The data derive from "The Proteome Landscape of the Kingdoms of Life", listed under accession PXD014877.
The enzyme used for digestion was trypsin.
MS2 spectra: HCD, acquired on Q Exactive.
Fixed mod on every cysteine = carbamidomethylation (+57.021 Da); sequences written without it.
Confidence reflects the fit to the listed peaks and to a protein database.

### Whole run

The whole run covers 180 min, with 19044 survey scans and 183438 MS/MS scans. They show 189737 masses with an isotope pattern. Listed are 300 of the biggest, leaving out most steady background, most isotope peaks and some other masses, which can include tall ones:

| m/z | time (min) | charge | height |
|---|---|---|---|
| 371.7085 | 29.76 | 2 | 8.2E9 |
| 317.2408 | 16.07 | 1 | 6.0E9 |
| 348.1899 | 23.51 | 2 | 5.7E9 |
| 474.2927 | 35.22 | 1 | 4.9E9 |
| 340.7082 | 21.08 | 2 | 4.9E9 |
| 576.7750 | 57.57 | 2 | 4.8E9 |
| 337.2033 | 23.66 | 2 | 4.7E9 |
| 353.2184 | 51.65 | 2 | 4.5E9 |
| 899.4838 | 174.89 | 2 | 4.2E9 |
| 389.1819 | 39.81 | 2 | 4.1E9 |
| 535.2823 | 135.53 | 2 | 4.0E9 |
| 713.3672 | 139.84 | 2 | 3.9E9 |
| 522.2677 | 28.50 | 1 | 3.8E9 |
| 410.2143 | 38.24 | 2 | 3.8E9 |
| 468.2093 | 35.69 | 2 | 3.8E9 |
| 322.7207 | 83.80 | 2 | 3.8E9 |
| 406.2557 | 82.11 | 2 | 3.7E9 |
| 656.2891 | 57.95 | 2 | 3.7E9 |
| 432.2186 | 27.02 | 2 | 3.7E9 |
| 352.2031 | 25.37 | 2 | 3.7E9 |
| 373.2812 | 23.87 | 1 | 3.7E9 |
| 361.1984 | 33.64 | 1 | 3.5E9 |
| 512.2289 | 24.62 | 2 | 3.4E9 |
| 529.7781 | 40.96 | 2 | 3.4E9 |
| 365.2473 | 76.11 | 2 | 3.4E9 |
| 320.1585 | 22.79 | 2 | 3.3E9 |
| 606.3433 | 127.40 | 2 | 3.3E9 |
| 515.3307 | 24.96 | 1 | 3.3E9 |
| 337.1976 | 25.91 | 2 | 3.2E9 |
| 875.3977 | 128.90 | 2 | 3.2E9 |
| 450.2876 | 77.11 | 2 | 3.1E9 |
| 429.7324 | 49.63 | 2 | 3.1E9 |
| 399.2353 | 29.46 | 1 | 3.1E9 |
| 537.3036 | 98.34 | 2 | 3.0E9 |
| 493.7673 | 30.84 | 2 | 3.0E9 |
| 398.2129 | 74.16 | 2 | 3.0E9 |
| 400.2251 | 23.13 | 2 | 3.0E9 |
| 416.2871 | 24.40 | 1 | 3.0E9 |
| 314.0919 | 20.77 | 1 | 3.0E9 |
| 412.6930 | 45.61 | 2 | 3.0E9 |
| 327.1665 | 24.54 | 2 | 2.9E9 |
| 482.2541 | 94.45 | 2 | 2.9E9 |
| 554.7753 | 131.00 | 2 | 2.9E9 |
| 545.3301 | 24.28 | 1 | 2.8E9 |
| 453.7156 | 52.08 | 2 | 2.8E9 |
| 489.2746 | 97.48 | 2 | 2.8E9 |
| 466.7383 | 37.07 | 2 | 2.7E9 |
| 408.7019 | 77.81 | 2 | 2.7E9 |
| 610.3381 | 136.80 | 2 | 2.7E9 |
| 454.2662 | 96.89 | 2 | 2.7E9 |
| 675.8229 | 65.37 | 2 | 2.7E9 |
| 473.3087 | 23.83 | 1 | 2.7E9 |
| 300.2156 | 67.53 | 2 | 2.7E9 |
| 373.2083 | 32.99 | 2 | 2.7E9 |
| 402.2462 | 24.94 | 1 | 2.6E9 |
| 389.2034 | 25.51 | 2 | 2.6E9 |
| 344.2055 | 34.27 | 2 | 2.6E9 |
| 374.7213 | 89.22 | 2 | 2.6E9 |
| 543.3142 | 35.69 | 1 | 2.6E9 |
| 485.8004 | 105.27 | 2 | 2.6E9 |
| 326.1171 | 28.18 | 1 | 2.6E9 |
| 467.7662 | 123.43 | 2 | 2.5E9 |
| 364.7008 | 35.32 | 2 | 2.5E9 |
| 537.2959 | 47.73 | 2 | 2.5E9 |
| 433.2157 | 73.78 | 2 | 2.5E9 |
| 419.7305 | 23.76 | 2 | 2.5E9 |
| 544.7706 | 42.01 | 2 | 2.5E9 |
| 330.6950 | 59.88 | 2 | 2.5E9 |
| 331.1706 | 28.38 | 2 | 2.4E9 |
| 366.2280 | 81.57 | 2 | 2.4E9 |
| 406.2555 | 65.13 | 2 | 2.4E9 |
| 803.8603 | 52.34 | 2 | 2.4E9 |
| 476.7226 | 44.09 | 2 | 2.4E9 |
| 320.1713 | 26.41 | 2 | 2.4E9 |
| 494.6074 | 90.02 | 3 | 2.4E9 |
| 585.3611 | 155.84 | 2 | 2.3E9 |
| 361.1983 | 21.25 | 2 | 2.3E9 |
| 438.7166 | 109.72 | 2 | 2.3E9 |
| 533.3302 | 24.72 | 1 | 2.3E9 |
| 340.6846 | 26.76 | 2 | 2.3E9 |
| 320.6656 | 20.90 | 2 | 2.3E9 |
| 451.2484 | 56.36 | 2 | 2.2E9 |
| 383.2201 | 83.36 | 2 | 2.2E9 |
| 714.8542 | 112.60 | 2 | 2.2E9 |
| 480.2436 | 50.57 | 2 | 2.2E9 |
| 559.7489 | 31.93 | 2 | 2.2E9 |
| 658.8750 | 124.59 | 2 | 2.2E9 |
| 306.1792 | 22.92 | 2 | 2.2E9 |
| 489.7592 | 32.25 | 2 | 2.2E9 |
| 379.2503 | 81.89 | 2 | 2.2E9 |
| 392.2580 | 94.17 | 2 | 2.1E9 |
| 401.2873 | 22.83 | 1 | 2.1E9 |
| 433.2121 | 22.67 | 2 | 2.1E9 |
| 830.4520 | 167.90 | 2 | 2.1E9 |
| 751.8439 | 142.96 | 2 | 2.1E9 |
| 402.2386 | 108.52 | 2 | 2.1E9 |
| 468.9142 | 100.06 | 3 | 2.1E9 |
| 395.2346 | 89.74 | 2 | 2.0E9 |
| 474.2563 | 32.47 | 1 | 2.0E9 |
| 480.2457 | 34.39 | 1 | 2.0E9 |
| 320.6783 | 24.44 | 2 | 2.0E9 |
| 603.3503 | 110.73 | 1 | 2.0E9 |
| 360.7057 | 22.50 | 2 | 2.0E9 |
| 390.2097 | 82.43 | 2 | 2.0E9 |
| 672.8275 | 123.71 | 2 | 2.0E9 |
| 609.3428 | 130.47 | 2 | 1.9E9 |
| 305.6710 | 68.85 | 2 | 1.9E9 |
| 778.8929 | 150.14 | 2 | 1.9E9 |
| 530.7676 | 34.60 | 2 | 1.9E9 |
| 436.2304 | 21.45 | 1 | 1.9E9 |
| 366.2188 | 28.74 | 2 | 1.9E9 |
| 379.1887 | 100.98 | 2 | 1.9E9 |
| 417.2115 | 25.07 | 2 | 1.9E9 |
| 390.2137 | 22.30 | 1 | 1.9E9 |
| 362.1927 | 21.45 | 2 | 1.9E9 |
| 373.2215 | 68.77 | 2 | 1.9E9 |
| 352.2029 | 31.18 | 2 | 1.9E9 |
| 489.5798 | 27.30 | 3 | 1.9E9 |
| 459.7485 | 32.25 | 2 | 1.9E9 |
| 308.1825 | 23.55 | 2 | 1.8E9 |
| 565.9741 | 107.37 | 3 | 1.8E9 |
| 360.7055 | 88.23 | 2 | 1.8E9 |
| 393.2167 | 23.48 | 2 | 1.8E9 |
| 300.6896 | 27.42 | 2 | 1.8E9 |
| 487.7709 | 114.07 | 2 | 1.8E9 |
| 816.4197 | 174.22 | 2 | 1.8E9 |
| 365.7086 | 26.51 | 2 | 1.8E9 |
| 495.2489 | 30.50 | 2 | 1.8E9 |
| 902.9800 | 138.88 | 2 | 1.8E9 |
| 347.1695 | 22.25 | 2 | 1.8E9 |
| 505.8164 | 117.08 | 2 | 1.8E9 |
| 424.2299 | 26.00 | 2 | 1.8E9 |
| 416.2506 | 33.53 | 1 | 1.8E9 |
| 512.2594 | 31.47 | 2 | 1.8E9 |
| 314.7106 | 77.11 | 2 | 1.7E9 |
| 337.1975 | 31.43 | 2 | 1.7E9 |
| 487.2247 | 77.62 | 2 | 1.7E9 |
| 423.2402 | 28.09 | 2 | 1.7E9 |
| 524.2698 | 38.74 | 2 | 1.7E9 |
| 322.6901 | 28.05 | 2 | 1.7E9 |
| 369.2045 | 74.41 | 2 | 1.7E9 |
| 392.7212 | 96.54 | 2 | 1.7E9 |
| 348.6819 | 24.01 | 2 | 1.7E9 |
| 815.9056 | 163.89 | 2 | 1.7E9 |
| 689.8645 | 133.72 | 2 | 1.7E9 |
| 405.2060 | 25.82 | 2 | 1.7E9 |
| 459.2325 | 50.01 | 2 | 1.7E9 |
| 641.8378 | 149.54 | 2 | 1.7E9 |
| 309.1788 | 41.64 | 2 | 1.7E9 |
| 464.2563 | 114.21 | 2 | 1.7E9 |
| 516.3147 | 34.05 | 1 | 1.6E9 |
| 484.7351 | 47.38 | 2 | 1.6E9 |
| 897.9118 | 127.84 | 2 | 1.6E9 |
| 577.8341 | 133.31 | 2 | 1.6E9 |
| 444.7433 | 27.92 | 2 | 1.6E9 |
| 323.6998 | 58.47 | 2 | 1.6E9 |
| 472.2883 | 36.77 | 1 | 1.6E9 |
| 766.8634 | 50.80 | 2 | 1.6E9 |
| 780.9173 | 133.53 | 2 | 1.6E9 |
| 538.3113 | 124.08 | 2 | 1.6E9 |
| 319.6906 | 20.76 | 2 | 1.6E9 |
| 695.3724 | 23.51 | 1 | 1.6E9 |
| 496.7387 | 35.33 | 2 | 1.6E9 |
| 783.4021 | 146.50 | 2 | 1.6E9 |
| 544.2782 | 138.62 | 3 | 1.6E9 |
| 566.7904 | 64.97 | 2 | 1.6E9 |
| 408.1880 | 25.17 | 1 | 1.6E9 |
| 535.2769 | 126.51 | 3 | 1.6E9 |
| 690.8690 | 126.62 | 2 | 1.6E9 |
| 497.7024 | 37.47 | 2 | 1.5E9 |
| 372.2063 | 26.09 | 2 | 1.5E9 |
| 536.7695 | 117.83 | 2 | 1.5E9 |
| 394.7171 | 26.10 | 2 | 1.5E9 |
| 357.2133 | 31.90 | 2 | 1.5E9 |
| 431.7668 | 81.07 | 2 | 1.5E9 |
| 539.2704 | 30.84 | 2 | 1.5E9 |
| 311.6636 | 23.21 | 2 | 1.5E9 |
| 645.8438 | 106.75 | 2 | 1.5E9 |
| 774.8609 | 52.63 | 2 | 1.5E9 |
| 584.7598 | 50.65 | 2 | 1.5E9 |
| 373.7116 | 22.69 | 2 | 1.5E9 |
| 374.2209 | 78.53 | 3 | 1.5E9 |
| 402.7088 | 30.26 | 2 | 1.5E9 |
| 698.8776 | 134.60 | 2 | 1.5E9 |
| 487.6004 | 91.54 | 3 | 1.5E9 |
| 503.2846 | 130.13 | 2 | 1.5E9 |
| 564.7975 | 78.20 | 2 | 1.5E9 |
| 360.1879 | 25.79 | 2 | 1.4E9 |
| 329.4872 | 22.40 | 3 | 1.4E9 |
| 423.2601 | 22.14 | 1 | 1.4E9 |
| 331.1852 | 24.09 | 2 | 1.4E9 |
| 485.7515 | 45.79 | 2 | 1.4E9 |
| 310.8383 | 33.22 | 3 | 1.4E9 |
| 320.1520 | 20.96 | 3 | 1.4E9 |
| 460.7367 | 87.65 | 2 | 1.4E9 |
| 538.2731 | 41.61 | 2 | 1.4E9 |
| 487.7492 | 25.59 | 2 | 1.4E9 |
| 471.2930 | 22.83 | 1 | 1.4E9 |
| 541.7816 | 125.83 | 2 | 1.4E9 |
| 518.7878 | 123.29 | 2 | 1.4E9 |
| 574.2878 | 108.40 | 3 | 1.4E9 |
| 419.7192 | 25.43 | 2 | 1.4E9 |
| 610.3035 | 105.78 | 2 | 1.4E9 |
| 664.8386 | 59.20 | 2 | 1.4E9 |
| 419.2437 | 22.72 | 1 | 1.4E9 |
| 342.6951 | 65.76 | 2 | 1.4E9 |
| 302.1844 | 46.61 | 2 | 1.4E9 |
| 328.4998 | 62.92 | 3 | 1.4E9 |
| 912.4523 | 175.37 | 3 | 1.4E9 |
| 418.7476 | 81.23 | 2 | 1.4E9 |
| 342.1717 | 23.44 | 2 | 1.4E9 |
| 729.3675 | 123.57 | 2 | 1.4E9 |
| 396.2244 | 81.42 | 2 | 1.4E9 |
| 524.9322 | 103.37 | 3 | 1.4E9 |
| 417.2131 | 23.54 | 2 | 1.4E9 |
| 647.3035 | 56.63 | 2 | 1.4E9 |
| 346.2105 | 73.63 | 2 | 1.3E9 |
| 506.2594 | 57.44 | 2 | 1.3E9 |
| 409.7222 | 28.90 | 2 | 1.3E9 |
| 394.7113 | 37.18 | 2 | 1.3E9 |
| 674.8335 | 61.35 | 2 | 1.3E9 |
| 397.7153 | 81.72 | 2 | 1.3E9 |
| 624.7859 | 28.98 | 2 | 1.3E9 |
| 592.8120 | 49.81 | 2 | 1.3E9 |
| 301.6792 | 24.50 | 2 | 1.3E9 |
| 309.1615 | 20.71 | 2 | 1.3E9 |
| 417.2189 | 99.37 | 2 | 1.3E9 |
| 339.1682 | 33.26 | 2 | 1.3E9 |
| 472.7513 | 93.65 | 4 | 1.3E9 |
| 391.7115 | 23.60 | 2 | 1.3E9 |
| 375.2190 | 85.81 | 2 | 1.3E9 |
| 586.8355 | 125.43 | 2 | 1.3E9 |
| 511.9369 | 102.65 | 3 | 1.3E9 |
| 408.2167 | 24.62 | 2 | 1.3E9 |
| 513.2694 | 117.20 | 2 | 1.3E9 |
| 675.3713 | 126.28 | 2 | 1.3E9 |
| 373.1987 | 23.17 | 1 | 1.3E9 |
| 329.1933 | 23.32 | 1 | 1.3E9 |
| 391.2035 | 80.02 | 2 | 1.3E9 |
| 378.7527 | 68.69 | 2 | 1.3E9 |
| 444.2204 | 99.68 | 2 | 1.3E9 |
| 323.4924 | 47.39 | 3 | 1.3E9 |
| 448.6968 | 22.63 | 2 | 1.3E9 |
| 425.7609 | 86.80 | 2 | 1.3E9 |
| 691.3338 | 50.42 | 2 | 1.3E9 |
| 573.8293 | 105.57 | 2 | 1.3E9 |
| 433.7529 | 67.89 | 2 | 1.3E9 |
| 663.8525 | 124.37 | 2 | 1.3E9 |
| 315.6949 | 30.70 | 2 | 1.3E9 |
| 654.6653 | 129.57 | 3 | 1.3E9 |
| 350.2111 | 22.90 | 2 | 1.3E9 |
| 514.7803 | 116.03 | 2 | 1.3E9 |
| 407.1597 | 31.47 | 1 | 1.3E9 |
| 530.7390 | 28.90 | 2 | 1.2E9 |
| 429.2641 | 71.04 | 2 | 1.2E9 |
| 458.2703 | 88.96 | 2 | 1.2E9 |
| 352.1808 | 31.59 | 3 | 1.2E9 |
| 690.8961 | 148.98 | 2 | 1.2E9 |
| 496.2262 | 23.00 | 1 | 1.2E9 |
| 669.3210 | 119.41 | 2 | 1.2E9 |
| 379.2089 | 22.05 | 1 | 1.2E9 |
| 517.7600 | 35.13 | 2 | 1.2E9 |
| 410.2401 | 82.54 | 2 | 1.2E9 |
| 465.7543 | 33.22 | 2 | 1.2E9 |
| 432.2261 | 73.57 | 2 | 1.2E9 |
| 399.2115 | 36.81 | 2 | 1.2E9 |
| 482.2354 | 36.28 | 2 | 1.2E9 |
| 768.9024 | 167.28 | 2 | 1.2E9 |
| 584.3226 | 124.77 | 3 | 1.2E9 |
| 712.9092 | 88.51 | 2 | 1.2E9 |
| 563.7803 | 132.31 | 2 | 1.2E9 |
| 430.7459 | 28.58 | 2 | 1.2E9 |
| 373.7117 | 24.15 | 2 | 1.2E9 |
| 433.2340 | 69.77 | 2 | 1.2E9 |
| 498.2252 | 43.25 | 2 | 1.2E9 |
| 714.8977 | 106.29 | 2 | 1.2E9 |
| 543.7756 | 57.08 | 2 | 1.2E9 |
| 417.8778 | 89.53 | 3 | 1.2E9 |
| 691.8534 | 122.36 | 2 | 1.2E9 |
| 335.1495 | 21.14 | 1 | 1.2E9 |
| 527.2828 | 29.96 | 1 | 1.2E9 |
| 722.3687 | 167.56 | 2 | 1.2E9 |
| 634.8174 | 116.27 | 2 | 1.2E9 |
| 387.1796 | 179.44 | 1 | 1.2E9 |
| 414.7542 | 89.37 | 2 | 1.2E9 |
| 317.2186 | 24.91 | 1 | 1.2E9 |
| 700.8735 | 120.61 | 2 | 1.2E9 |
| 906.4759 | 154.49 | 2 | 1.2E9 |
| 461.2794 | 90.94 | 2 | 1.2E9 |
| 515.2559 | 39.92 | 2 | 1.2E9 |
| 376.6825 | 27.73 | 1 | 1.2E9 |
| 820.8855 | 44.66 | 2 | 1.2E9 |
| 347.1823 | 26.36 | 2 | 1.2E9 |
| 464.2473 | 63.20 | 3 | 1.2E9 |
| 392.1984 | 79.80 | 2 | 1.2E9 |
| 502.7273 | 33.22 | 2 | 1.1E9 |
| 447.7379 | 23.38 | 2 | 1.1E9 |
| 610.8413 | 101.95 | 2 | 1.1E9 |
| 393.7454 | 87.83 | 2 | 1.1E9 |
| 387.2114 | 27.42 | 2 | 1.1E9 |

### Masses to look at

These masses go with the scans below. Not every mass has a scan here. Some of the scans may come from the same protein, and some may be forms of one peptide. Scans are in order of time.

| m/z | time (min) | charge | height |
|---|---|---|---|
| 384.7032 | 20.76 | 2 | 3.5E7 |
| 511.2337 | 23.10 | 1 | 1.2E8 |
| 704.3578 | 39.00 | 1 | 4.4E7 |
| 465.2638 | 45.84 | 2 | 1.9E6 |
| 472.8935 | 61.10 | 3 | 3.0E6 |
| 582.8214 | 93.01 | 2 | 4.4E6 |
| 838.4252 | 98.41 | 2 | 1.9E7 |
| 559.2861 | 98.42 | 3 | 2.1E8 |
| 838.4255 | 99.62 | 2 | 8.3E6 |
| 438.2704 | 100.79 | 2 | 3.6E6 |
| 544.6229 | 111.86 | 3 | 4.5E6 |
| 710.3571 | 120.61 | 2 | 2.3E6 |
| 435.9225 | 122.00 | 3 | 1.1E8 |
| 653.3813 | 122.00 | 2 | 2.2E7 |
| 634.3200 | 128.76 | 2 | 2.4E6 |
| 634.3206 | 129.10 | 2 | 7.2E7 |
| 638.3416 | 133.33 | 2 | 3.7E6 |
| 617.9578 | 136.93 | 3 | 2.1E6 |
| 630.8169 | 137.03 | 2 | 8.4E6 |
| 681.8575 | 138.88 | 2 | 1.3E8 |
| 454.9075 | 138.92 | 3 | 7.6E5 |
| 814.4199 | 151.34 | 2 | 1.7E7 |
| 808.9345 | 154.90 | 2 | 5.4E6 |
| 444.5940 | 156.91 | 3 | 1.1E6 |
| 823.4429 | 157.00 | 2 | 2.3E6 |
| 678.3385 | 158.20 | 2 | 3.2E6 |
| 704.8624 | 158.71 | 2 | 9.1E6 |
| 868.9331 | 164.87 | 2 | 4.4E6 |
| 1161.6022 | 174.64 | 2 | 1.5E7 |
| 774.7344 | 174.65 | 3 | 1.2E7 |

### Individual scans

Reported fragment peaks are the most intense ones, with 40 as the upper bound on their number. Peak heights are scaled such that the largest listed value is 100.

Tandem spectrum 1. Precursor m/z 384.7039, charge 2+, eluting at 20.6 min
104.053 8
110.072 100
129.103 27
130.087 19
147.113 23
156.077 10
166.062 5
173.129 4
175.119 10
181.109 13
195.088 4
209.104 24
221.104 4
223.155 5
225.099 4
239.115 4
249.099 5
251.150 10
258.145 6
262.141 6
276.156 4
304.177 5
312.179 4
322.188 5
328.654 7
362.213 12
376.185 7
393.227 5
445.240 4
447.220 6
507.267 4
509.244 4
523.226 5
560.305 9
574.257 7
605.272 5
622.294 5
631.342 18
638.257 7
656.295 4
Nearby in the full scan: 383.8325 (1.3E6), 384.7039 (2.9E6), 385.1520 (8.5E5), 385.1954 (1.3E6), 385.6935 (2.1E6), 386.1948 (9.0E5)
Identified fragments:
147.11 → y1
262.14 → y2
376.19 → y3
447.22 → y4
560.31 → y5
631.34 → y6
209.10 → b2
322.19 → b3
393.23 → b4
507.27 → b5
622.29 → b6
129.10 → y1-H2O
130.09 → y1-NH3
304.18 → b3-H2O
605.27 → b6-NH3
181.11 → a2
110.07 → imm H
Candidates: {"HALANDK": "low", "HAIANDK": "low"}
Leucine and isoleucine cannot be told apart here.
Source protein: Nipsnap homolog 3A (NIPSNAP3A, A0A8V0YMM3)

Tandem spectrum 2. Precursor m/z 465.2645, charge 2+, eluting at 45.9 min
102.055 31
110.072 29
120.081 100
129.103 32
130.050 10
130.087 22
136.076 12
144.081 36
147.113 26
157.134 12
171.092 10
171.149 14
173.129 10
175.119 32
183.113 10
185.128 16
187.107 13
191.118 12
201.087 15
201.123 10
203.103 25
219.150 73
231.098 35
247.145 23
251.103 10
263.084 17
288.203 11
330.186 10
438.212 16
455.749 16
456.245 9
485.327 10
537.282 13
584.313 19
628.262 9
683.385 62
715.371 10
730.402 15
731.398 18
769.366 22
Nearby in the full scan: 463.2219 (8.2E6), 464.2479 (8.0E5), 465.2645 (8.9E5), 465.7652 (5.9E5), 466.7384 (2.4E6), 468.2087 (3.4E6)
Identified fragments:
147.11 → y1
584.31 → y5
683.39 → y6
247.15 → b2
129.10 → y1-H2O
130.09 → y1-NH3
219.15 → a2
438.21 → int. VNSH
110.07 → imm H
120.08 → imm F
Candidates: {"FVVNSHVK": "low"}
Source protein: DNA replication licensing factor MCM2 (RCJMB04_4e20, Q5ZLZ1), if the peptide is right

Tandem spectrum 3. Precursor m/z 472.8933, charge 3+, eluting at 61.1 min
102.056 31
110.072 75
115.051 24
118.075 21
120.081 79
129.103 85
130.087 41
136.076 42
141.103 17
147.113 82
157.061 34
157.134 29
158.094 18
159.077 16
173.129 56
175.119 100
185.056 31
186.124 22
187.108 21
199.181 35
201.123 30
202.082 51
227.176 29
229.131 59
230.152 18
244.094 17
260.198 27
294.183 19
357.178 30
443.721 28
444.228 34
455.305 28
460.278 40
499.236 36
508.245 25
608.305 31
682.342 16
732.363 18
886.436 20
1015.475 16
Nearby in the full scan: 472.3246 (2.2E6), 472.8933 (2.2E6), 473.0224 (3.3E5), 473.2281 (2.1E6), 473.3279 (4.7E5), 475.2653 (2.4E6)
Identified fragments:
147.11 → y1
294.18 → y2
682.34 → y5
886.44 → y7
443.72 → y7²⁺
1015.48 → y8
508.25 → y8²⁺
608.31 → y10²⁺
202.08 → b2
129.10 → y1-H2O
130.09 → y1-NH3
499.24 → y8-H2O²⁺
185.06 → b2-NH3
102.06 → imm E
110.07 → imm H
120.08 → imm F
Candidates: {"SNSLEGFHNHFK": "high"}
Source protein: GRB2 associated binding protein 1 (GAB1, A0A8V0Y2H6)

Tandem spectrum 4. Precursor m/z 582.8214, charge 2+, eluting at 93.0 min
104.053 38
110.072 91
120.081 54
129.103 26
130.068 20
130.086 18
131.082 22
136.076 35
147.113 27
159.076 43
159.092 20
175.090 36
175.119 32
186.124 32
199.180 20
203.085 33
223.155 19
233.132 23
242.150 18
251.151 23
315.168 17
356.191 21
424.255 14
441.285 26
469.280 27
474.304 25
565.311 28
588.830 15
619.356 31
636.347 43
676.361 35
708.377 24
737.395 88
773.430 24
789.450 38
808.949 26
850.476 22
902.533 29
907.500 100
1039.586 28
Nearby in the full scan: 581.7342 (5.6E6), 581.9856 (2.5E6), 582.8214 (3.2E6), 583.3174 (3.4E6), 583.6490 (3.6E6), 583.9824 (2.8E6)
Identified fragments:
175.12 → y1
565.31 → y4
636.35 → y5
737.40 → y6
850.48 → y7
907.50 → y8
159.08 → b2
315.17 → b4
131.08 → a2
136.08 → imm Y
Candidates: {"SAVGLTAYVQR": "high"}
Source protein: DNA replication licensing factor MCM2 (RCJMB04_4e20, Q5ZLZ1)

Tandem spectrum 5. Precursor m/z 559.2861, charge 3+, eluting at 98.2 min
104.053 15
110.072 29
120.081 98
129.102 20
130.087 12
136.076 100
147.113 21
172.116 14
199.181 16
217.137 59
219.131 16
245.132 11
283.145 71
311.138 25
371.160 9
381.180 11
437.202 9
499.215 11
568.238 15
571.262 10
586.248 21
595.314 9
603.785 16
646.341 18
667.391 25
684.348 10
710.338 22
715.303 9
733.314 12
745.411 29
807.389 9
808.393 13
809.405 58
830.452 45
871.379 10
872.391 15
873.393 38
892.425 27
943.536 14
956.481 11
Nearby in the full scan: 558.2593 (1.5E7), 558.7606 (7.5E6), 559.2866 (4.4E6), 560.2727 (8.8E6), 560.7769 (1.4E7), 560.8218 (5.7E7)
Identified fragments:
147.11 → y1
667.39 → y6
830.45 → y7
943.54 → y8
371.16 → b4
499.22 → b5
586.25 → b6
733.31 → b7
129.10 → y1-H2O
130.09 → y1-NH3
568.24 → b6-H2O
715.30 → b7-H2O
110.07 → imm H
120.08 → imm F
136.08 → imm Y
Candidates: {"PGSEQSFLYGNHVLK": "high"}
Source protein: 60S ribosome subunit biogenesis protein NIP7 homolog (NIP7, E1C494)

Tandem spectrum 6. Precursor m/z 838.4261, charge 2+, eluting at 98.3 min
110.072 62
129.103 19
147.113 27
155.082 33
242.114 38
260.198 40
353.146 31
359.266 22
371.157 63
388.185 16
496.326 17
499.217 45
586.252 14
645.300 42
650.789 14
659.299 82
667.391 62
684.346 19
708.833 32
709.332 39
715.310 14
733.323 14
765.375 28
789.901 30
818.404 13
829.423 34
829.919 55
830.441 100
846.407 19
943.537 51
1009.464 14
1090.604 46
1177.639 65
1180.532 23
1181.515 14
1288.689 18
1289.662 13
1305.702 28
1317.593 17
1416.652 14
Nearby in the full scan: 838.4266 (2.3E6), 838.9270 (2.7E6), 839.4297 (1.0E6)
The same neutral mass as scan 5, at another charge and at about the same time. The peaks in common include that scan's b4, b5, b6, b7, y1, y6 and y8.
Identified fragments:
147.11 → y1
260.20 → y2
359.27 → y3
496.33 → y4
667.39 → y6
943.54 → y8
1090.60 → y9
1177.64 → y10
1305.70 → y11
789.90 → y14²⁺
155.08 → b2
242.11 → b3
371.16 → b4
499.22 → b5
586.25 → b6
733.32 → b7
846.41 → b8
1009.46 → b9
1180.53 → b11
1317.59 → b12
659.30 → b12²⁺
1416.65 → b13
708.83 → b13²⁺
765.38 → b14²⁺
129.10 → y1-H2O
353.15 → b4-H2O
715.31 → b7-H2O
650.79 → b12-NH3²⁺
818.40 → a8
829.42 → parent-H2O²⁺
829.92 → parent-NH3²⁺
110.07 → imm H
709.33 → b13²⁺ 13C
Candidates: {"PGSEQSFLYGNHVLK": "high"}
Source protein: 60S ribosome subunit biogenesis protein NIP7 homolog (NIP7, E1C494)

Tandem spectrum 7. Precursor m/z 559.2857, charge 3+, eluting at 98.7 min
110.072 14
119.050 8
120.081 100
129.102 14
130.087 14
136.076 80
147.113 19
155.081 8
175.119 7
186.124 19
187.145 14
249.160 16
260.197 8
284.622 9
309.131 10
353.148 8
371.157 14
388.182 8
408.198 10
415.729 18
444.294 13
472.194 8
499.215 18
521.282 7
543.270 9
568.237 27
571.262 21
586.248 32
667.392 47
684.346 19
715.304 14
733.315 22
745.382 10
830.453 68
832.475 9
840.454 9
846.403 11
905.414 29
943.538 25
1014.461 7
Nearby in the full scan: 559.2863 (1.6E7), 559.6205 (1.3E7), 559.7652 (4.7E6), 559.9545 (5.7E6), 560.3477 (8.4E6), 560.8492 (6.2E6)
Same precursor as scan 5. Shared peaks include scan 5's b4, b5, b6, b7, y1, y6, y7 and y8.
Identified fragments:
147.11 → y1
260.20 → y2
667.39 → y6
830.45 → y7
415.73 → y7²⁺
943.54 → y8
155.08 → b2
371.16 → b4
499.22 → b5
586.25 → b6
733.32 → b7
846.40 → b8
129.10 → y1-H2O
130.09 → y1-NH3
353.15 → b4-H2O
568.24 → b6-H2O
715.30 → b7-H2O
309.13 → int. GNH
408.20 → int. GNHV
472.19 → int. YGNH
110.07 → imm H
120.08 → imm F
136.08 → imm Y
Candidates: {"PGSEQSFLYGNHVLK": "high"}
Source protein: 60S ribosome subunit biogenesis protein NIP7 homolog (NIP7, E1C494)

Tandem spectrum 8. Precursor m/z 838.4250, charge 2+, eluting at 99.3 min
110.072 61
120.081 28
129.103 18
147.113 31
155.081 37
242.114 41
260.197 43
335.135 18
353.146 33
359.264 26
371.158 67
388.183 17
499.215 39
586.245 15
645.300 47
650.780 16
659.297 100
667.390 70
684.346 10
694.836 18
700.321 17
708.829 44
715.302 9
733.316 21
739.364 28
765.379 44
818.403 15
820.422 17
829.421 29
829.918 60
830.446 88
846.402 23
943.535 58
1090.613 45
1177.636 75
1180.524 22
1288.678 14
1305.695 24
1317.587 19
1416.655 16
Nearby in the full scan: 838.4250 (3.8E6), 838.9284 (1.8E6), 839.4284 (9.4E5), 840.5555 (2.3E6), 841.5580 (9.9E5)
The same neutral mass as scan 7, in a different charge state. Shared peaks include scan 7's b6, b7, b8, y1, y2, y6, y7 and y8.
Identified fragments:
147.11 → y1
260.20 → y2
359.26 → y3
667.39 → y6
830.45 → y7
943.54 → y8
1090.61 → y9
1177.64 → y10
1305.70 → y11
155.08 → b2
242.11 → b3
371.16 → b4
499.22 → b5
586.25 → b6
733.32 → b7
846.40 → b8
1180.52 → b11
1317.59 → b12
659.30 → b12²⁺
1416.66 → b13
708.83 → b13²⁺
765.38 → b14²⁺
129.10 → y1-H2O
1288.68 → y11-NH3
353.15 → b4-H2O
715.30 → b7-H2O
650.78 → b12-NH3²⁺
700.32 → b13-NH3²⁺
818.40 → a8
829.42 → parent-H2O²⁺
829.92 → parent-NH3²⁺
335.14 → int. YGN
110.07 → imm H
120.08 → imm F
Candidates: {"PGSEQSFLYGNHVLK": "high"}
Source protein: 60S ribosome subunit biogenesis protein NIP7 homolog (NIP7, E1C494)

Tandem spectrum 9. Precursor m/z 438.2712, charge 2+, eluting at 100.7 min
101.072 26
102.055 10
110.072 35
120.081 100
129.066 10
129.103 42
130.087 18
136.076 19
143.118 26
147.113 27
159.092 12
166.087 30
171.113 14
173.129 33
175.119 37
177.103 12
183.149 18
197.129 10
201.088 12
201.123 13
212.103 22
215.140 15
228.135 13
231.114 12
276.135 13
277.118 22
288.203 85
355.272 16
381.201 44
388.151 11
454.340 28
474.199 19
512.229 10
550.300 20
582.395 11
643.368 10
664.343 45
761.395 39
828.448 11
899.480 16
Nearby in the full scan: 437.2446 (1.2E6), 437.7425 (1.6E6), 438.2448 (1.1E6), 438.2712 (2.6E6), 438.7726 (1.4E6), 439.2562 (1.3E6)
Identified fragments:
166.09 → y1
355.27 → b3
454.34 → b4
582.40 → b5
276.14 → y2-H2O
277.12 → y2-NH3
101.07 → imm Q
120.08 → imm F
Candidates: {"KLIVQQF": "fairly high"}
Source protein: DNA replication licensing factor MCM2 (RCJMB04_4e20, Q5ZLZ1)

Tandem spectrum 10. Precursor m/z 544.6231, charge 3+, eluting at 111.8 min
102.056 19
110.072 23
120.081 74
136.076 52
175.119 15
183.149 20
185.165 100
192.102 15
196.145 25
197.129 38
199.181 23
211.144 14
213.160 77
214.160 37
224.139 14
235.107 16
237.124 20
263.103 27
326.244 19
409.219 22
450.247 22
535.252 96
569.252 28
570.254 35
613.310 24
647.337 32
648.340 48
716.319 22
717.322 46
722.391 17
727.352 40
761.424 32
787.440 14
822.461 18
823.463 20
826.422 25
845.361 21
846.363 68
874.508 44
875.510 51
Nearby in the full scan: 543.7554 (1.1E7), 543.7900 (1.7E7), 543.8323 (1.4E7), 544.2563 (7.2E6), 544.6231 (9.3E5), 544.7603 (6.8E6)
Identified fragments:
175.12 → y1
722.39 → y6
213.16 → b2
185.17 → a2
102.06 → imm E
110.07 → imm H
120.08 → imm F
136.08 → imm Y
Candidates: {"IVVFHQADVGEYVR": "very low"}
Source protein: 60S ribosome subunit biogenesis protein NIP7 homolog (NIP7, E1C494), if the peptide is right

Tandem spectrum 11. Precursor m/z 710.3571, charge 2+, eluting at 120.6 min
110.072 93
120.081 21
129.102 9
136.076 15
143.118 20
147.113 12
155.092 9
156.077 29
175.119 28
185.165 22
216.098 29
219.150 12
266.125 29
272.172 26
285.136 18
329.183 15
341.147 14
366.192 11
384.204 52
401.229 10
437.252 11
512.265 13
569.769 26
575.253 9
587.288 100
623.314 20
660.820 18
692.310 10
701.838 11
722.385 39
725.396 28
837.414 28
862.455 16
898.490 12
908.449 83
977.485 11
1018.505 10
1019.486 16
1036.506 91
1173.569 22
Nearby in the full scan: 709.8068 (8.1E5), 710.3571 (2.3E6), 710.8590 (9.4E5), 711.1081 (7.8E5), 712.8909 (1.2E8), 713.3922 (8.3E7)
Identified fragments:
175.12 → y1
437.25 → y3
623.31 → y5
722.39 → y6
837.41 → y7
908.45 → y8
1036.51 → y9
1173.57 → y10
587.29 → y10²⁺
660.82 → y11²⁺
384.20 → b3
512.27 → b4
1018.51 → y9-H2O
1019.49 → y9-NH3
366.19 → b3-H2O
219.15 → a2
701.84 → parent-NH3²⁺
266.13 → int. HQ
285.14 → int. FH
110.07 → imm H
120.08 → imm F
136.08 → imm Y
Candidates: {"VFHQADVGEYVR": "high"}
Source protein: 60S ribosome subunit biogenesis protein NIP7 homolog (NIP7, E1C494)

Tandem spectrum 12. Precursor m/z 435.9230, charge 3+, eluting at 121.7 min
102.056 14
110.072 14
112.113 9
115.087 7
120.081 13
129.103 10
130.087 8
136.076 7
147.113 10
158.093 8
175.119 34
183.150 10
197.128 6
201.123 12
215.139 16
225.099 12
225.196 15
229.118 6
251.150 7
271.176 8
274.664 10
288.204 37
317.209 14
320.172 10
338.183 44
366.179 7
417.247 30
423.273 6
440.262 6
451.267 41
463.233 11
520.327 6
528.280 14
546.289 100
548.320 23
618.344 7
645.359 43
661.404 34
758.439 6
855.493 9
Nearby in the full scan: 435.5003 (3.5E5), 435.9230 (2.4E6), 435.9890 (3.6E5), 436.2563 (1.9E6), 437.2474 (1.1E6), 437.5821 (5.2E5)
Identified fragments:
175.12 → y1
288.20 → y2
417.25 → y3
546.29 → y4
645.36 → y5
758.44 → y6
855.49 → y7
201.12 → b2
338.18 → b3
451.27 → b4
548.32 → b5
274.66 → b5²⁺
661.40 → b6
158.09 → y1-NH3
271.18 → y2-NH3
528.28 → y4-H2O
320.17 → b3-H2O
423.27 → a4
520.33 → a5
225.10 → int. SH
229.12 → int. VE
251.15 → int. HL
102.06 → imm E
110.07 → imm H
Candidates: {"ISHLPLVEELR": "high"}
Source protein: DNA replication licensing factor MCM2 (RCJMB04_4e20, Q5ZLZ1)

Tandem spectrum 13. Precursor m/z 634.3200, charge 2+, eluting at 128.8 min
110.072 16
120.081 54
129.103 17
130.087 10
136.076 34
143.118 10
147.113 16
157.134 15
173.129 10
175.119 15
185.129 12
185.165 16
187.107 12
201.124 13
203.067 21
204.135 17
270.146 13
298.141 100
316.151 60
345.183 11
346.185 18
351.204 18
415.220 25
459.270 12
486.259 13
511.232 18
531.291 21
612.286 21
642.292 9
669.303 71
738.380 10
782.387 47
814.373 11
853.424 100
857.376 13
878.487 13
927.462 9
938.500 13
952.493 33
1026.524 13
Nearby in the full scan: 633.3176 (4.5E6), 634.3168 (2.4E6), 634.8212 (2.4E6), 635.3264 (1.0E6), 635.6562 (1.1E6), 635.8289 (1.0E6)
Identified fragments:
147.11 → y1
204.14 → y2
351.20 → y3
511.23 → y4
612.29 → y5
669.30 → y6
782.39 → y7
853.42 → y8
952.49 → y9
203.07 → b2
316.15 → b3
415.22 → b4
486.26 → b5
129.10 → y1-H2O
130.09 → y1-NH3
187.11 → y2-NH3
298.14 → b3-H2O
157.13 → int. AL-CO
173.13 → int. SL-CO
185.13 → int. AL
201.12 → int. SL
120.08 → imm F
Candidates: {"DSLVALGTCFGK": "high"}
Source protein: 60S ribosome subunit biogenesis protein NIP7 homolog (NIP7, E1C494)

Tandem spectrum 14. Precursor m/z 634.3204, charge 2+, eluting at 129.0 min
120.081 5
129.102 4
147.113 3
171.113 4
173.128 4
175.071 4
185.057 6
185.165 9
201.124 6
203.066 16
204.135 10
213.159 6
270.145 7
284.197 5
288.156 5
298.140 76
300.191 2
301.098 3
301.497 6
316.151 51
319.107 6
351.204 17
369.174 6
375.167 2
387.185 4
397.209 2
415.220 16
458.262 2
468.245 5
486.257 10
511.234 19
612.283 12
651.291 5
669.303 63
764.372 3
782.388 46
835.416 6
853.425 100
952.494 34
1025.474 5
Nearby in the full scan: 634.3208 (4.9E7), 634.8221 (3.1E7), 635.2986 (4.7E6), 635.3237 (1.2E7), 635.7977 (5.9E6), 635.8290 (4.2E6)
The same precursor as scan 13 and at about the same time. Recurring here: scan 13's y2, y3, y4, y5, y6, y7, y8 and y9.
Identified fragments:
147.11 → y1
204.14 → y2
351.20 → y3
511.23 → y4
612.28 → y5
669.30 → y6
782.39 → y7
853.43 → y8
952.49 → y9
203.07 → b2
316.15 → b3
415.22 → b4
486.26 → b5
129.10 → y1-H2O
651.29 → y6-H2O
764.37 → y7-H2O
835.42 → y8-H2O
185.06 → b2-H2O
298.14 → b3-H2O
397.21 → b4-H2O
468.25 → b5-H2O
175.07 → a2
288.16 → a3
458.26 → a5
171.11 → int. VA
173.13 → int. SL-CO
185.17 → int. LV-CO
201.12 → int. SL
213.16 → int. LV
284.20 → int. LVA
300.19 → int. SLV
301.10 → int. GTC-H2O
319.11 → int. GTC
120.08 → imm F
Candidates: {"DSLVALGTCFGK": "high"}
Source protein: 60S ribosome subunit biogenesis protein NIP7 homolog (NIP7, E1C494)

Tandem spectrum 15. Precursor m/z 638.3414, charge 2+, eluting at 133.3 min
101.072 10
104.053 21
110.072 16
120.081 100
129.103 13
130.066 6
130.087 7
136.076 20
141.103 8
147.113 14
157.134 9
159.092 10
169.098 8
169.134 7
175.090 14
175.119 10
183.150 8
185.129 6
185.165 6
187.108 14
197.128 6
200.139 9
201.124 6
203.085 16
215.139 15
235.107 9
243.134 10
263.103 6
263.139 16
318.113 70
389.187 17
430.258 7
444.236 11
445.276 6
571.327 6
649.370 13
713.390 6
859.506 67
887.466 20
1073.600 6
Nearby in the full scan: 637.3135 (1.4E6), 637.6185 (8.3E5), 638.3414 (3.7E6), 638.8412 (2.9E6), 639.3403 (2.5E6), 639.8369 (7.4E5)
Identified fragments:
147.11 → y1
445.28 → y5
649.37 → y7
859.51 → y9
430.26 → y9²⁺
1073.60 → y11
203.09 → b2
318.11 → b3
129.10 → y1-H2O
130.09 → y1-NH3
200.14 → y2-H2O
201.12 → y2-NH3
175.09 → a2
169.13 → int. VP-CO
197.13 → int. VP
571.33 → int. PLGFGV
104.05 → imm M
120.08 → imm F
Candidates: {"MADVPLGFGVAAK": "high"}
Source protein: 60S ribosome subunit biogenesis protein NIP7 homolog (NIP7, E1C494)

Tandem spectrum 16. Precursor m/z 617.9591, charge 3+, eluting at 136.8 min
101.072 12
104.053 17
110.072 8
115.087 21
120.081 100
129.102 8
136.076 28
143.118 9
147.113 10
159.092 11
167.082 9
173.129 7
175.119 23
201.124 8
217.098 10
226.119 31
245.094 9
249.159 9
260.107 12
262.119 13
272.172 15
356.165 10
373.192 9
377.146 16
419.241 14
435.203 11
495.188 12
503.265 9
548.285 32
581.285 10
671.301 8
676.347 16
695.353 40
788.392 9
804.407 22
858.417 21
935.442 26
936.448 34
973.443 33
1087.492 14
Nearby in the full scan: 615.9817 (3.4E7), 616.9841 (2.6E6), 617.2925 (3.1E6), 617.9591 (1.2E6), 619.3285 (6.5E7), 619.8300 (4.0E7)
Identified fragments: no assignments
Candidates: no reliable match
Some peaks fit a peptide that may have been co-isolated: FNDYFEFPR/2 at m/z 617.78, with y1 175.12, b2 262.12, y2 272.17, b3 377.15, y3 419.24, y4 548.29, y5 695.35, y6 858.42, y7 973.44

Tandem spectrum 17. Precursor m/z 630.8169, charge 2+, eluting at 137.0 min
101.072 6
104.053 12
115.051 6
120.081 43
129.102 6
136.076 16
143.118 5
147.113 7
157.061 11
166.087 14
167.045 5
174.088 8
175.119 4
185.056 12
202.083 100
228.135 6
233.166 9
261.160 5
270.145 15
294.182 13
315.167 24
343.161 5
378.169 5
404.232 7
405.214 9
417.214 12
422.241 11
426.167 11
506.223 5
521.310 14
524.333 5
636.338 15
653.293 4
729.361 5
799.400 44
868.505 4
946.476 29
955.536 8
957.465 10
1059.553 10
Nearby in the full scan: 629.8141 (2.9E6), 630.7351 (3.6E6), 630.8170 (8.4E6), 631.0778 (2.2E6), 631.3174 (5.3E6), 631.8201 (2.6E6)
Identified fragments:
147.11 → y1
294.18 → y2
422.24 → y3
521.31 → y4
636.34 → y5
799.40 → y6
946.48 → y7
1059.55 → y8
202.08 → b2
315.17 → b3
129.10 → y1-H2O
404.23 → y3-H2O
405.21 → y3-NH3
185.06 → b2-NH3
174.09 → a2
228.14 → int. NL
233.17 → int. LF-CO
261.16 → int. LF
343.16 → int. DVQ
378.17 → int. YDV
426.17 → int. FYD
506.22 → int. YDVQ
101.07 → imm Q
120.08 → imm F
136.08 → imm Y
Candidates: {"SNLFYDVQFK": "high"}
Source protein: ATP-dependent DNA helicase Q5 (RECQL5, A0A8V1AFG8)

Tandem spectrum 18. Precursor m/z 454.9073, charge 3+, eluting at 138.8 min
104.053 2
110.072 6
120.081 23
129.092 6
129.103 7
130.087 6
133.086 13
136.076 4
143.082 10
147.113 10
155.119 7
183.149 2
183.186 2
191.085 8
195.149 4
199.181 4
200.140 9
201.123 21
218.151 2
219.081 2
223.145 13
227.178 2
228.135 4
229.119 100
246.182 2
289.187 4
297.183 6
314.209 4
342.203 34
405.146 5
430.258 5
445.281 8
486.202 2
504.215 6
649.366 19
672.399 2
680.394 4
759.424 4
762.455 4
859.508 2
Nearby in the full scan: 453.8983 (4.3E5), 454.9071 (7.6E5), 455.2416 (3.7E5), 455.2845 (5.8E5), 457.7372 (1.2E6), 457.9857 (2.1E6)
Compared with scan 15, this peptide measures about 87.03 Da heavier. Shared peaks include scan 15's y1, y5, y7, y9 and y9²⁺. Moved by the same mass: that scan's b3 to 405.15 (b4 here).
Identified fragments:
147.11 → y1
218.15 → y2
289.19 → y3
445.28 → y5
223.15 → y5²⁺
649.37 → y7
762.46 → y8
859.51 → y9
430.26 → y9²⁺
219.08 → b2
405.15 → b4
504.22 → b5
129.10 → y1-H2O
130.09 → y1-NH3
200.14 → y2-H2O
201.12 → y2-NH3
486.20 → b5-H2O
191.09 → a2
228.14 → int. GVA
104.05 → imm M
120.08 → imm F
Candidates: {"SMADVPLGFGVAAK": "high"}
Source protein: 60S ribosome subunit biogenesis protein NIP7 homolog (NIP7, E1C494)

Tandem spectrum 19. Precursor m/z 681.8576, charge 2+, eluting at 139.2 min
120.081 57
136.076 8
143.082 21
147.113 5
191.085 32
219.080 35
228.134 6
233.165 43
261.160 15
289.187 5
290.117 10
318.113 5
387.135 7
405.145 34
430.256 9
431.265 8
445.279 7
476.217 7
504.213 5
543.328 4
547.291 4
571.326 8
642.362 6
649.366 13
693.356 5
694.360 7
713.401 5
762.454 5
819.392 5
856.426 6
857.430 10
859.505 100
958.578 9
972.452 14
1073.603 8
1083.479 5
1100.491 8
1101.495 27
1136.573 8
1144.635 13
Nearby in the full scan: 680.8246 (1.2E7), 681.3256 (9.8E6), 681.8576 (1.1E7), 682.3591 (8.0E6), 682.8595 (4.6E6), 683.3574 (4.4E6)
Same neutral mass as scan 18, in a different charge state and at about the same time. Shared peaks include scan 18's b5, y1, y3, y5, y7, y8, y9 and y9²⁺.
Identified fragments:
147.11 → y1
289.19 → y3
445.28 → y5
649.37 → y7
762.45 → y8
859.51 → y9
430.26 → y9²⁺
958.58 → y10
1073.60 → y11
1144.64 → y12
219.08 → b2
290.12 → b3
405.15 → b4
504.21 → b5
387.14 → b4-H2O
191.09 → a2
476.22 → a5
143.08 → int. AA
228.13 → int. GVA
318.11 → int. MAD
571.33 → int. PLGFGV
120.08 → imm F
Candidates: {"SMADVPLGFGVAAK": "high"}
Source protein: 60S ribosome subunit biogenesis protein NIP7 homolog (NIP7, E1C494)

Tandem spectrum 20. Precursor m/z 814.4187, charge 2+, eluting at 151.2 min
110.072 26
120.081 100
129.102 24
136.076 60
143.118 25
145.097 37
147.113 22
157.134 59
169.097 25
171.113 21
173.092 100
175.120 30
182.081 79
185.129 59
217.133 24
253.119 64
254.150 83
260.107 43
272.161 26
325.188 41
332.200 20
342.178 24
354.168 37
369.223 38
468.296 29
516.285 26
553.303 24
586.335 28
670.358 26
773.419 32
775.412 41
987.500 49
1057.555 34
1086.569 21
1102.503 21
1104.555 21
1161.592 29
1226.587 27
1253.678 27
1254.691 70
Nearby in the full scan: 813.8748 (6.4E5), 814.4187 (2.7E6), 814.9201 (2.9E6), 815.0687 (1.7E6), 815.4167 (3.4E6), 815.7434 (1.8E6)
Identified fragments:
182.08 → y1
253.12 → y2
354.17 → y3
185.13 → b2
332.20 → b3
1161.59 → b13
516.29 → b5-H2O
987.50 → b11-H2O
1086.57 → b12-H2O
157.13 → a2
254.15 → int. GLT-H2O
272.16 → int. GLT
120.08 → imm F
136.08 → imm Y
Candidates: {"AIFTTGQGASAVGLTAY": "fairly high"}
Source protein: DNA replication licensing factor MCM2 (RCJMB04_4e20, Q5ZLZ1)

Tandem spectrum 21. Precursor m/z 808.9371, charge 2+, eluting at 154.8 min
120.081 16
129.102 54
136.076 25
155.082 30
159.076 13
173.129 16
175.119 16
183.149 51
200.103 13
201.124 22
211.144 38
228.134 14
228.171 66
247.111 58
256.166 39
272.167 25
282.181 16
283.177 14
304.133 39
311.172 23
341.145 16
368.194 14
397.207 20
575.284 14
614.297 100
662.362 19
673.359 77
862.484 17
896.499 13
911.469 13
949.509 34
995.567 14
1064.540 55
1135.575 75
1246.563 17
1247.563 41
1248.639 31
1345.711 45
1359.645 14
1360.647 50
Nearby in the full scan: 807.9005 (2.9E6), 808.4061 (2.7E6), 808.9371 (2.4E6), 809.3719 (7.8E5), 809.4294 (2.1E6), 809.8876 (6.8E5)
Identified fragments:
175.12 → y1
662.36 → y5
862.48 → y7
949.51 → y8
1064.54 → y9
1135.58 → y10
673.36 → y12²⁺
159.08 → b2
1345.71 → b13
282.18 → int. PLA
397.21 → int. PLAD
136.08 → imm Y
Candidates: {"TGLPLADSSLYNLPR": "high"}
Source protein: GRB2 associated binding protein 1 (GAB1, A0A8V0Y2H6)

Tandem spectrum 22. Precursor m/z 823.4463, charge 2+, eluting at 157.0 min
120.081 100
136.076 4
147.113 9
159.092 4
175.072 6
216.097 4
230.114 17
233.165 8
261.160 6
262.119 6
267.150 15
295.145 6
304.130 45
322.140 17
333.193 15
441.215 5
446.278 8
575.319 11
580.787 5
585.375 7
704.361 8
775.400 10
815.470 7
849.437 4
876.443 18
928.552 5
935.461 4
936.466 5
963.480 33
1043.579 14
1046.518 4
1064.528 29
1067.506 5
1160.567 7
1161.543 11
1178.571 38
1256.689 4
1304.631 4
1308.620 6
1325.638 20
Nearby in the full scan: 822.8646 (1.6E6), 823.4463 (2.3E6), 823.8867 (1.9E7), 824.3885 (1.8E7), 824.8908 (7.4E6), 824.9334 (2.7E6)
Identified fragments:
585.38 → y5
815.47 → y7
928.55 → y8
1043.58 → y9
1256.69 → y11
261.16 → b2
233.17 → a2
120.08 → imm F
Candidates: {"FLENVDLTEPIISR": "fairly high"}
Source protein: DNA replication licensing factor MCM2 (RCJMB04_4e20, Q5ZLZ1)

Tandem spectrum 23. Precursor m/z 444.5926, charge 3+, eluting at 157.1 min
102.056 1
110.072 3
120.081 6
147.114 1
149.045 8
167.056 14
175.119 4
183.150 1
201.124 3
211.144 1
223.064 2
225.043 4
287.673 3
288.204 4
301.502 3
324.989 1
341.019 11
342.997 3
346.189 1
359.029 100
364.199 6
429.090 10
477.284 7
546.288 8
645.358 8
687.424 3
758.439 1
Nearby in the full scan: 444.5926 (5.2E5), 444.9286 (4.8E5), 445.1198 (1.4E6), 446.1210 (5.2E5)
Against scan 12, the neutral mass is about 26.01 Da heavier. Recurring here: scan 12's y1, y2, y4, y5 and y6. Shifted by that mass, divided by the ion's charge: scan 12's b3 to 364.20, b4 to 477.28, b5²⁺ to 287.67, b6 to 687.42.
Identified fragments:
175.12 → y1
288.20 → y2
546.29 → y4
645.36 → y5
758.44 → y6
364.20 → b3
477.28 → b4
287.67 → b5²⁺
687.42 → b6
346.19 → b3-H2O
102.06 → imm E
110.07 → imm H
Candidates: {"[Delta:H(2)C(2)]-ISHLPLVEELR": "medium"}
Source protein: DNA replication licensing factor MCM2 (RCJMB04_4e20, Q5ZLZ1), if the peptide is right

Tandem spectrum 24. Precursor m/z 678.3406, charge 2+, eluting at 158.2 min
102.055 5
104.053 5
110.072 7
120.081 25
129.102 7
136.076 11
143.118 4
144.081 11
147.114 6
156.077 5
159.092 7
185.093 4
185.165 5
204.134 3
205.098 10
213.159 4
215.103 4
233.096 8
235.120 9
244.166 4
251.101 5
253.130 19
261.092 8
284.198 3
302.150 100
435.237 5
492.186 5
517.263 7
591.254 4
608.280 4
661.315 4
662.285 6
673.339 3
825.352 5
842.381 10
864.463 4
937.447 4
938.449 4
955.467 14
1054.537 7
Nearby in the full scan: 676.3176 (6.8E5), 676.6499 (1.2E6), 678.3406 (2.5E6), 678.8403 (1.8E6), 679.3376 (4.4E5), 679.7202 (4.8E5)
Identified fragments:
205.10 → y1
302.15 → y2
608.28 → b5
842.38 → b7
955.47 → b8
1054.54 → b9
492.19 → b4-NH3
591.25 → b5-NH3
662.29 → b6-NH3
825.35 → b7-NH3
937.45 → b8-H2O
185.17 → int. LV-CO
213.16 → int. LV
102.06 → imm E
110.07 → imm H
136.08 → imm Y
159.09 → imm W
938.45 → b8-H2O 13C
Candidates: {"QHNEVAYLVPW": "high"}
Source protein: Nipsnap homolog 3A (NIPSNAP3A, A0A8V0YMM3)

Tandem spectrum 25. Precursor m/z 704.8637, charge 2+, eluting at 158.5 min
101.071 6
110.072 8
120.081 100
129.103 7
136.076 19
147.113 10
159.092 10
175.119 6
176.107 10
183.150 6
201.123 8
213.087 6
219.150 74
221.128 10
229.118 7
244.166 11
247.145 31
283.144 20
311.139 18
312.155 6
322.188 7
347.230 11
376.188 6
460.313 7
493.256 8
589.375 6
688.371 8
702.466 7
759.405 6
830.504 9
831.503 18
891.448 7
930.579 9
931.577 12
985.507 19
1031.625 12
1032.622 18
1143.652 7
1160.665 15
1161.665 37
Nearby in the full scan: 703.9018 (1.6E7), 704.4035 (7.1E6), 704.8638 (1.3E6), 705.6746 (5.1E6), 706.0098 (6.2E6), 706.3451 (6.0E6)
Identified fragments:
147.11 → y1
688.37 → y6
759.41 → y7
985.51 → y9
493.26 → y9²⁺
311.14 → b2
129.10 → y1-H2O
283.14 → a2
120.08 → imm F
136.08 → imm Y
Candidates: {"YFLPEAPAEMLK": "fairly high"}
Source protein: DNA replication licensing factor MCM2 (RCJMB04_4e20, Q5ZLZ1)

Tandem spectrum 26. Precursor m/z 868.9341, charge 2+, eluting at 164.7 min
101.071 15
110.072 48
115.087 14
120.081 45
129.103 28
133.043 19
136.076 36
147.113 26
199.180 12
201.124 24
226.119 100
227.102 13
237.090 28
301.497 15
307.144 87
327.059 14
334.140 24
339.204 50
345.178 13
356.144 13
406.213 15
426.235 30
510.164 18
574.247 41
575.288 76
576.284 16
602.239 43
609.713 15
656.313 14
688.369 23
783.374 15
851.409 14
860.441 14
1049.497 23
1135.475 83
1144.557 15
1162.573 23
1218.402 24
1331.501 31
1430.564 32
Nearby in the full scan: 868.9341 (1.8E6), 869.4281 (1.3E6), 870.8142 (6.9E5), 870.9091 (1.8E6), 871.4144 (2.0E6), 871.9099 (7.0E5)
Identified fragments:
237.09 → y2
575.29 → y5
688.37 → y6
345.18 → b4
1049.50 → b11
1162.57 → b12
426.24 → b5-H2O
1144.56 → b12-H2O
101.07 → imm Q
133.04 → imm C(cam)
Candidates: {"TSGVVTSCTGVLPQLSM": "fairly high"}
Source protein: DNA replication licensing factor MCM2 (RCJMB04_4e20, Q5ZLZ1)

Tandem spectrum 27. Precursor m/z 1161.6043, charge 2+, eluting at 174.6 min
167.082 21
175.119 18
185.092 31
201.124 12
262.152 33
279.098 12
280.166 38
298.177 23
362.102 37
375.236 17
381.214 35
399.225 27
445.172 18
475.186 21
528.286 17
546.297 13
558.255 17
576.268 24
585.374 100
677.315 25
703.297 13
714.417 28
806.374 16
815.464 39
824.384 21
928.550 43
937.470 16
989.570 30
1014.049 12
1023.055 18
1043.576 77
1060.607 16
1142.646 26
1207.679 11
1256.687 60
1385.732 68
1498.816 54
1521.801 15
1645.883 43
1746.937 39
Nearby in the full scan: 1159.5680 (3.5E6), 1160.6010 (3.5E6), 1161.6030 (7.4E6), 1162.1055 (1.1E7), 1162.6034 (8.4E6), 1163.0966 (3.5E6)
Compared with scan 22, this peptide measures about 676.32 Da heavier. Recurring here: scan 22's y5, y7, y8, y9 and y11. Moved by the same mass: scan 22's b2 to 937.47 (b8 here).
Identified fragments:
175.12 → y1
262.15 → y2
375.24 → y3
585.37 → y5
714.42 → y6
815.46 → y7
928.55 → y8
1043.58 → y9
1142.65 → y10
1256.69 → y11
1385.73 → y12
1498.82 → y13
1645.88 → y14
1746.94 → y15
279.10 → b2
576.27 → b5
677.32 → b6
824.38 → b7
937.47 → b8
1014.05 → y18-NH3²⁺
445.17 → b4-H2O
558.26 → b5-H2O
806.37 → b7-H2O
167.08 → int. PS-H2O
185.09 → int. PS
201.12 → int. SL
280.17 → int. PSL-H2O
298.18 → int. PSL
399.23 → int. PSLT
546.30 → int. PSLTF
Candidates: {"YDPSLTFLENVDLTEPIISR": "fairly high"}
Source protein: DNA replication licensing factor MCM2 (RCJMB04_4e20, Q5ZLZ1)

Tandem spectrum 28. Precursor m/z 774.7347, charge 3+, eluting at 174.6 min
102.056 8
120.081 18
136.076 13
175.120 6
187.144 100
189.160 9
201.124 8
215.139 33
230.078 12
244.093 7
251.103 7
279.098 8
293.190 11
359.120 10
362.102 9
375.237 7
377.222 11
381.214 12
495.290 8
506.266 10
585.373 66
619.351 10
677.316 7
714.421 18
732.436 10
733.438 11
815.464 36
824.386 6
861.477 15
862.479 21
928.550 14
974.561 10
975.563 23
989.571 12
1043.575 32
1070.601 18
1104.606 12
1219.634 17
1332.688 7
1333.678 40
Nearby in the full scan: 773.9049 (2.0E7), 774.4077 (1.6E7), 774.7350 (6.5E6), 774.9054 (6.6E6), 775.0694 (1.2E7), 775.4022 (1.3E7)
Same neutral mass as scan 27, at another charge and at about the same time. Recurring here: that scan's b7, y1, y3, y5, y6, y7, y8 and y9.
Identified fragments:
175.12 → y1
375.24 → y3
585.37 → y5
293.19 → y5²⁺
714.42 → y6
815.46 → y7
928.55 → y8
1043.58 → y9
279.10 → b2
677.32 → b6
824.39 → b7
251.10 → a2
102.06 → imm E
120.08 → imm F
136.08 → imm Y
Candidates: {"YDPSLTFLENVDLTEPIISR": "high"}
Source protein: DNA replication licensing factor MCM2 (RCJMB04_4e20, Q5ZLZ1)

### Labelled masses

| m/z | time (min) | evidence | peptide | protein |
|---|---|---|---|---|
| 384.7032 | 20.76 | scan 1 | HALANDK (I or L uncertain) | NIPSNAP3A |
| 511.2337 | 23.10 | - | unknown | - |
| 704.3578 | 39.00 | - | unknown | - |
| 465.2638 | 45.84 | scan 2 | FVVNSHVK (uncertain) | DNA replication licensing factor MCM2 (Q5ZLZ1), if the peptide is right |
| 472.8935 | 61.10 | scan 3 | SNSLEGFHNHFK | GAB1 |
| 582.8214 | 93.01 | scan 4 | SAVGLTAYVQR | DNA replication licensing factor MCM2 (Q5ZLZ1) |
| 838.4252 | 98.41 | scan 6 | PGSEQSFLYGNHVLK | NIP7 |
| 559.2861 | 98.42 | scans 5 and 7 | PGSEQSFLYGNHVLK | NIP7 |
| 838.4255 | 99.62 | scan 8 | PGSEQSFLYGNHVLK | NIP7 |
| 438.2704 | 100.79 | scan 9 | KLIVQQF | DNA replication licensing factor MCM2 (Q5ZLZ1) |
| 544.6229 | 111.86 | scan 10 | IVVFHQADVGEYVR (only a guess) | NIP7, if the peptide is right |
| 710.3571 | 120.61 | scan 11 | VFHQADVGEYVR | NIP7 |
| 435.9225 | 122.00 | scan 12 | ISHLPLVEELR | DNA replication licensing factor MCM2 (Q5ZLZ1) |
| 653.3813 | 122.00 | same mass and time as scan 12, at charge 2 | ISHLPLVEELR | DNA replication licensing factor MCM2 (Q5ZLZ1) |
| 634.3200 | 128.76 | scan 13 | DSLVALGTCFGK | NIP7 |
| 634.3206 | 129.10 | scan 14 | DSLVALGTCFGK | NIP7 |
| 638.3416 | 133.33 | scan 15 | MADVPLGFGVAAK | NIP7 |
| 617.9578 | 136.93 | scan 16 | unknown | - |
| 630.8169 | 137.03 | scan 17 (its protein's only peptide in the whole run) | SNLFYDVQFK | RECQL5 (rests on one peptide) |
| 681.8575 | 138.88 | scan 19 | SMADVPLGFGVAAK | NIP7 |
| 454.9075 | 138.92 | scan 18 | SMADVPLGFGVAAK | NIP7 |
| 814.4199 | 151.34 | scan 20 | AIFTTGQGASAVGLTAY | DNA replication licensing factor MCM2 (Q5ZLZ1) |
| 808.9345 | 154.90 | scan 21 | TGLPLADSSLYNLPR | GAB1 |
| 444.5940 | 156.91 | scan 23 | [Delta:H(2)C(2)]-ISHLPLVEELR (uncertain) | DNA replication licensing factor MCM2 (Q5ZLZ1), if the peptide is right |
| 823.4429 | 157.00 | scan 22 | FLENVDLTEPIISR | DNA replication licensing factor MCM2 (Q5ZLZ1) |
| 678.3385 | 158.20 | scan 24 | QHNEVAYLVPW | NIPSNAP3A |
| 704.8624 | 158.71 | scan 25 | YFLPEAPAEMLK | DNA replication licensing factor MCM2 (Q5ZLZ1) |
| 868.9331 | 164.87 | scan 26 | TSGVVTSCTGVLPQLSM | DNA replication licensing factor MCM2 (Q5ZLZ1) |
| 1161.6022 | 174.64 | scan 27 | YDPSLTFLENVDLTEPIISR | DNA replication licensing factor MCM2 (Q5ZLZ1) |
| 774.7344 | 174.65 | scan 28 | YDPSLTFLENVDLTEPIISR | DNA replication licensing factor MCM2 (Q5ZLZ1) |

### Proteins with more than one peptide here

- Scans 1 and 24: 2 peptides of Nipsnap homolog 3A (NIPSNAP3A, A0A8V0YMM3). These scans cover residues 103-109 and 126-136 of its 289 residues.
- Scans 3 and 21: 2 peptides of GRB2 associated binding protein 1 (GAB1, A0A8V0Y2H6). These scans cover residues 272-286 and 441-452 of its 748 residues.
- Scans 4, 9, 12, 20, 22, 25, 26, 27 and 28: 8 peptides of DNA replication licensing factor MCM2 (RCJMB04_4e20, Q5ZLZ1). These scans cover residues 233-244, 272-282, 295-311, 530-549, 624-643 and 882-888 of its 888 residues. Scans 2 and 23 may belong here too.
- Scans 5, 6, 7, 8, 11, 13, 14, 15, 18 and 19: 5 peptides of 60S ribosome subunit biogenesis protein NIP7 homolog (NIP7, E1C494). These scans cover residues 61-72, 101-115, 135-148 and 163-174 of its 180 residues. Scan 10 may belong here too.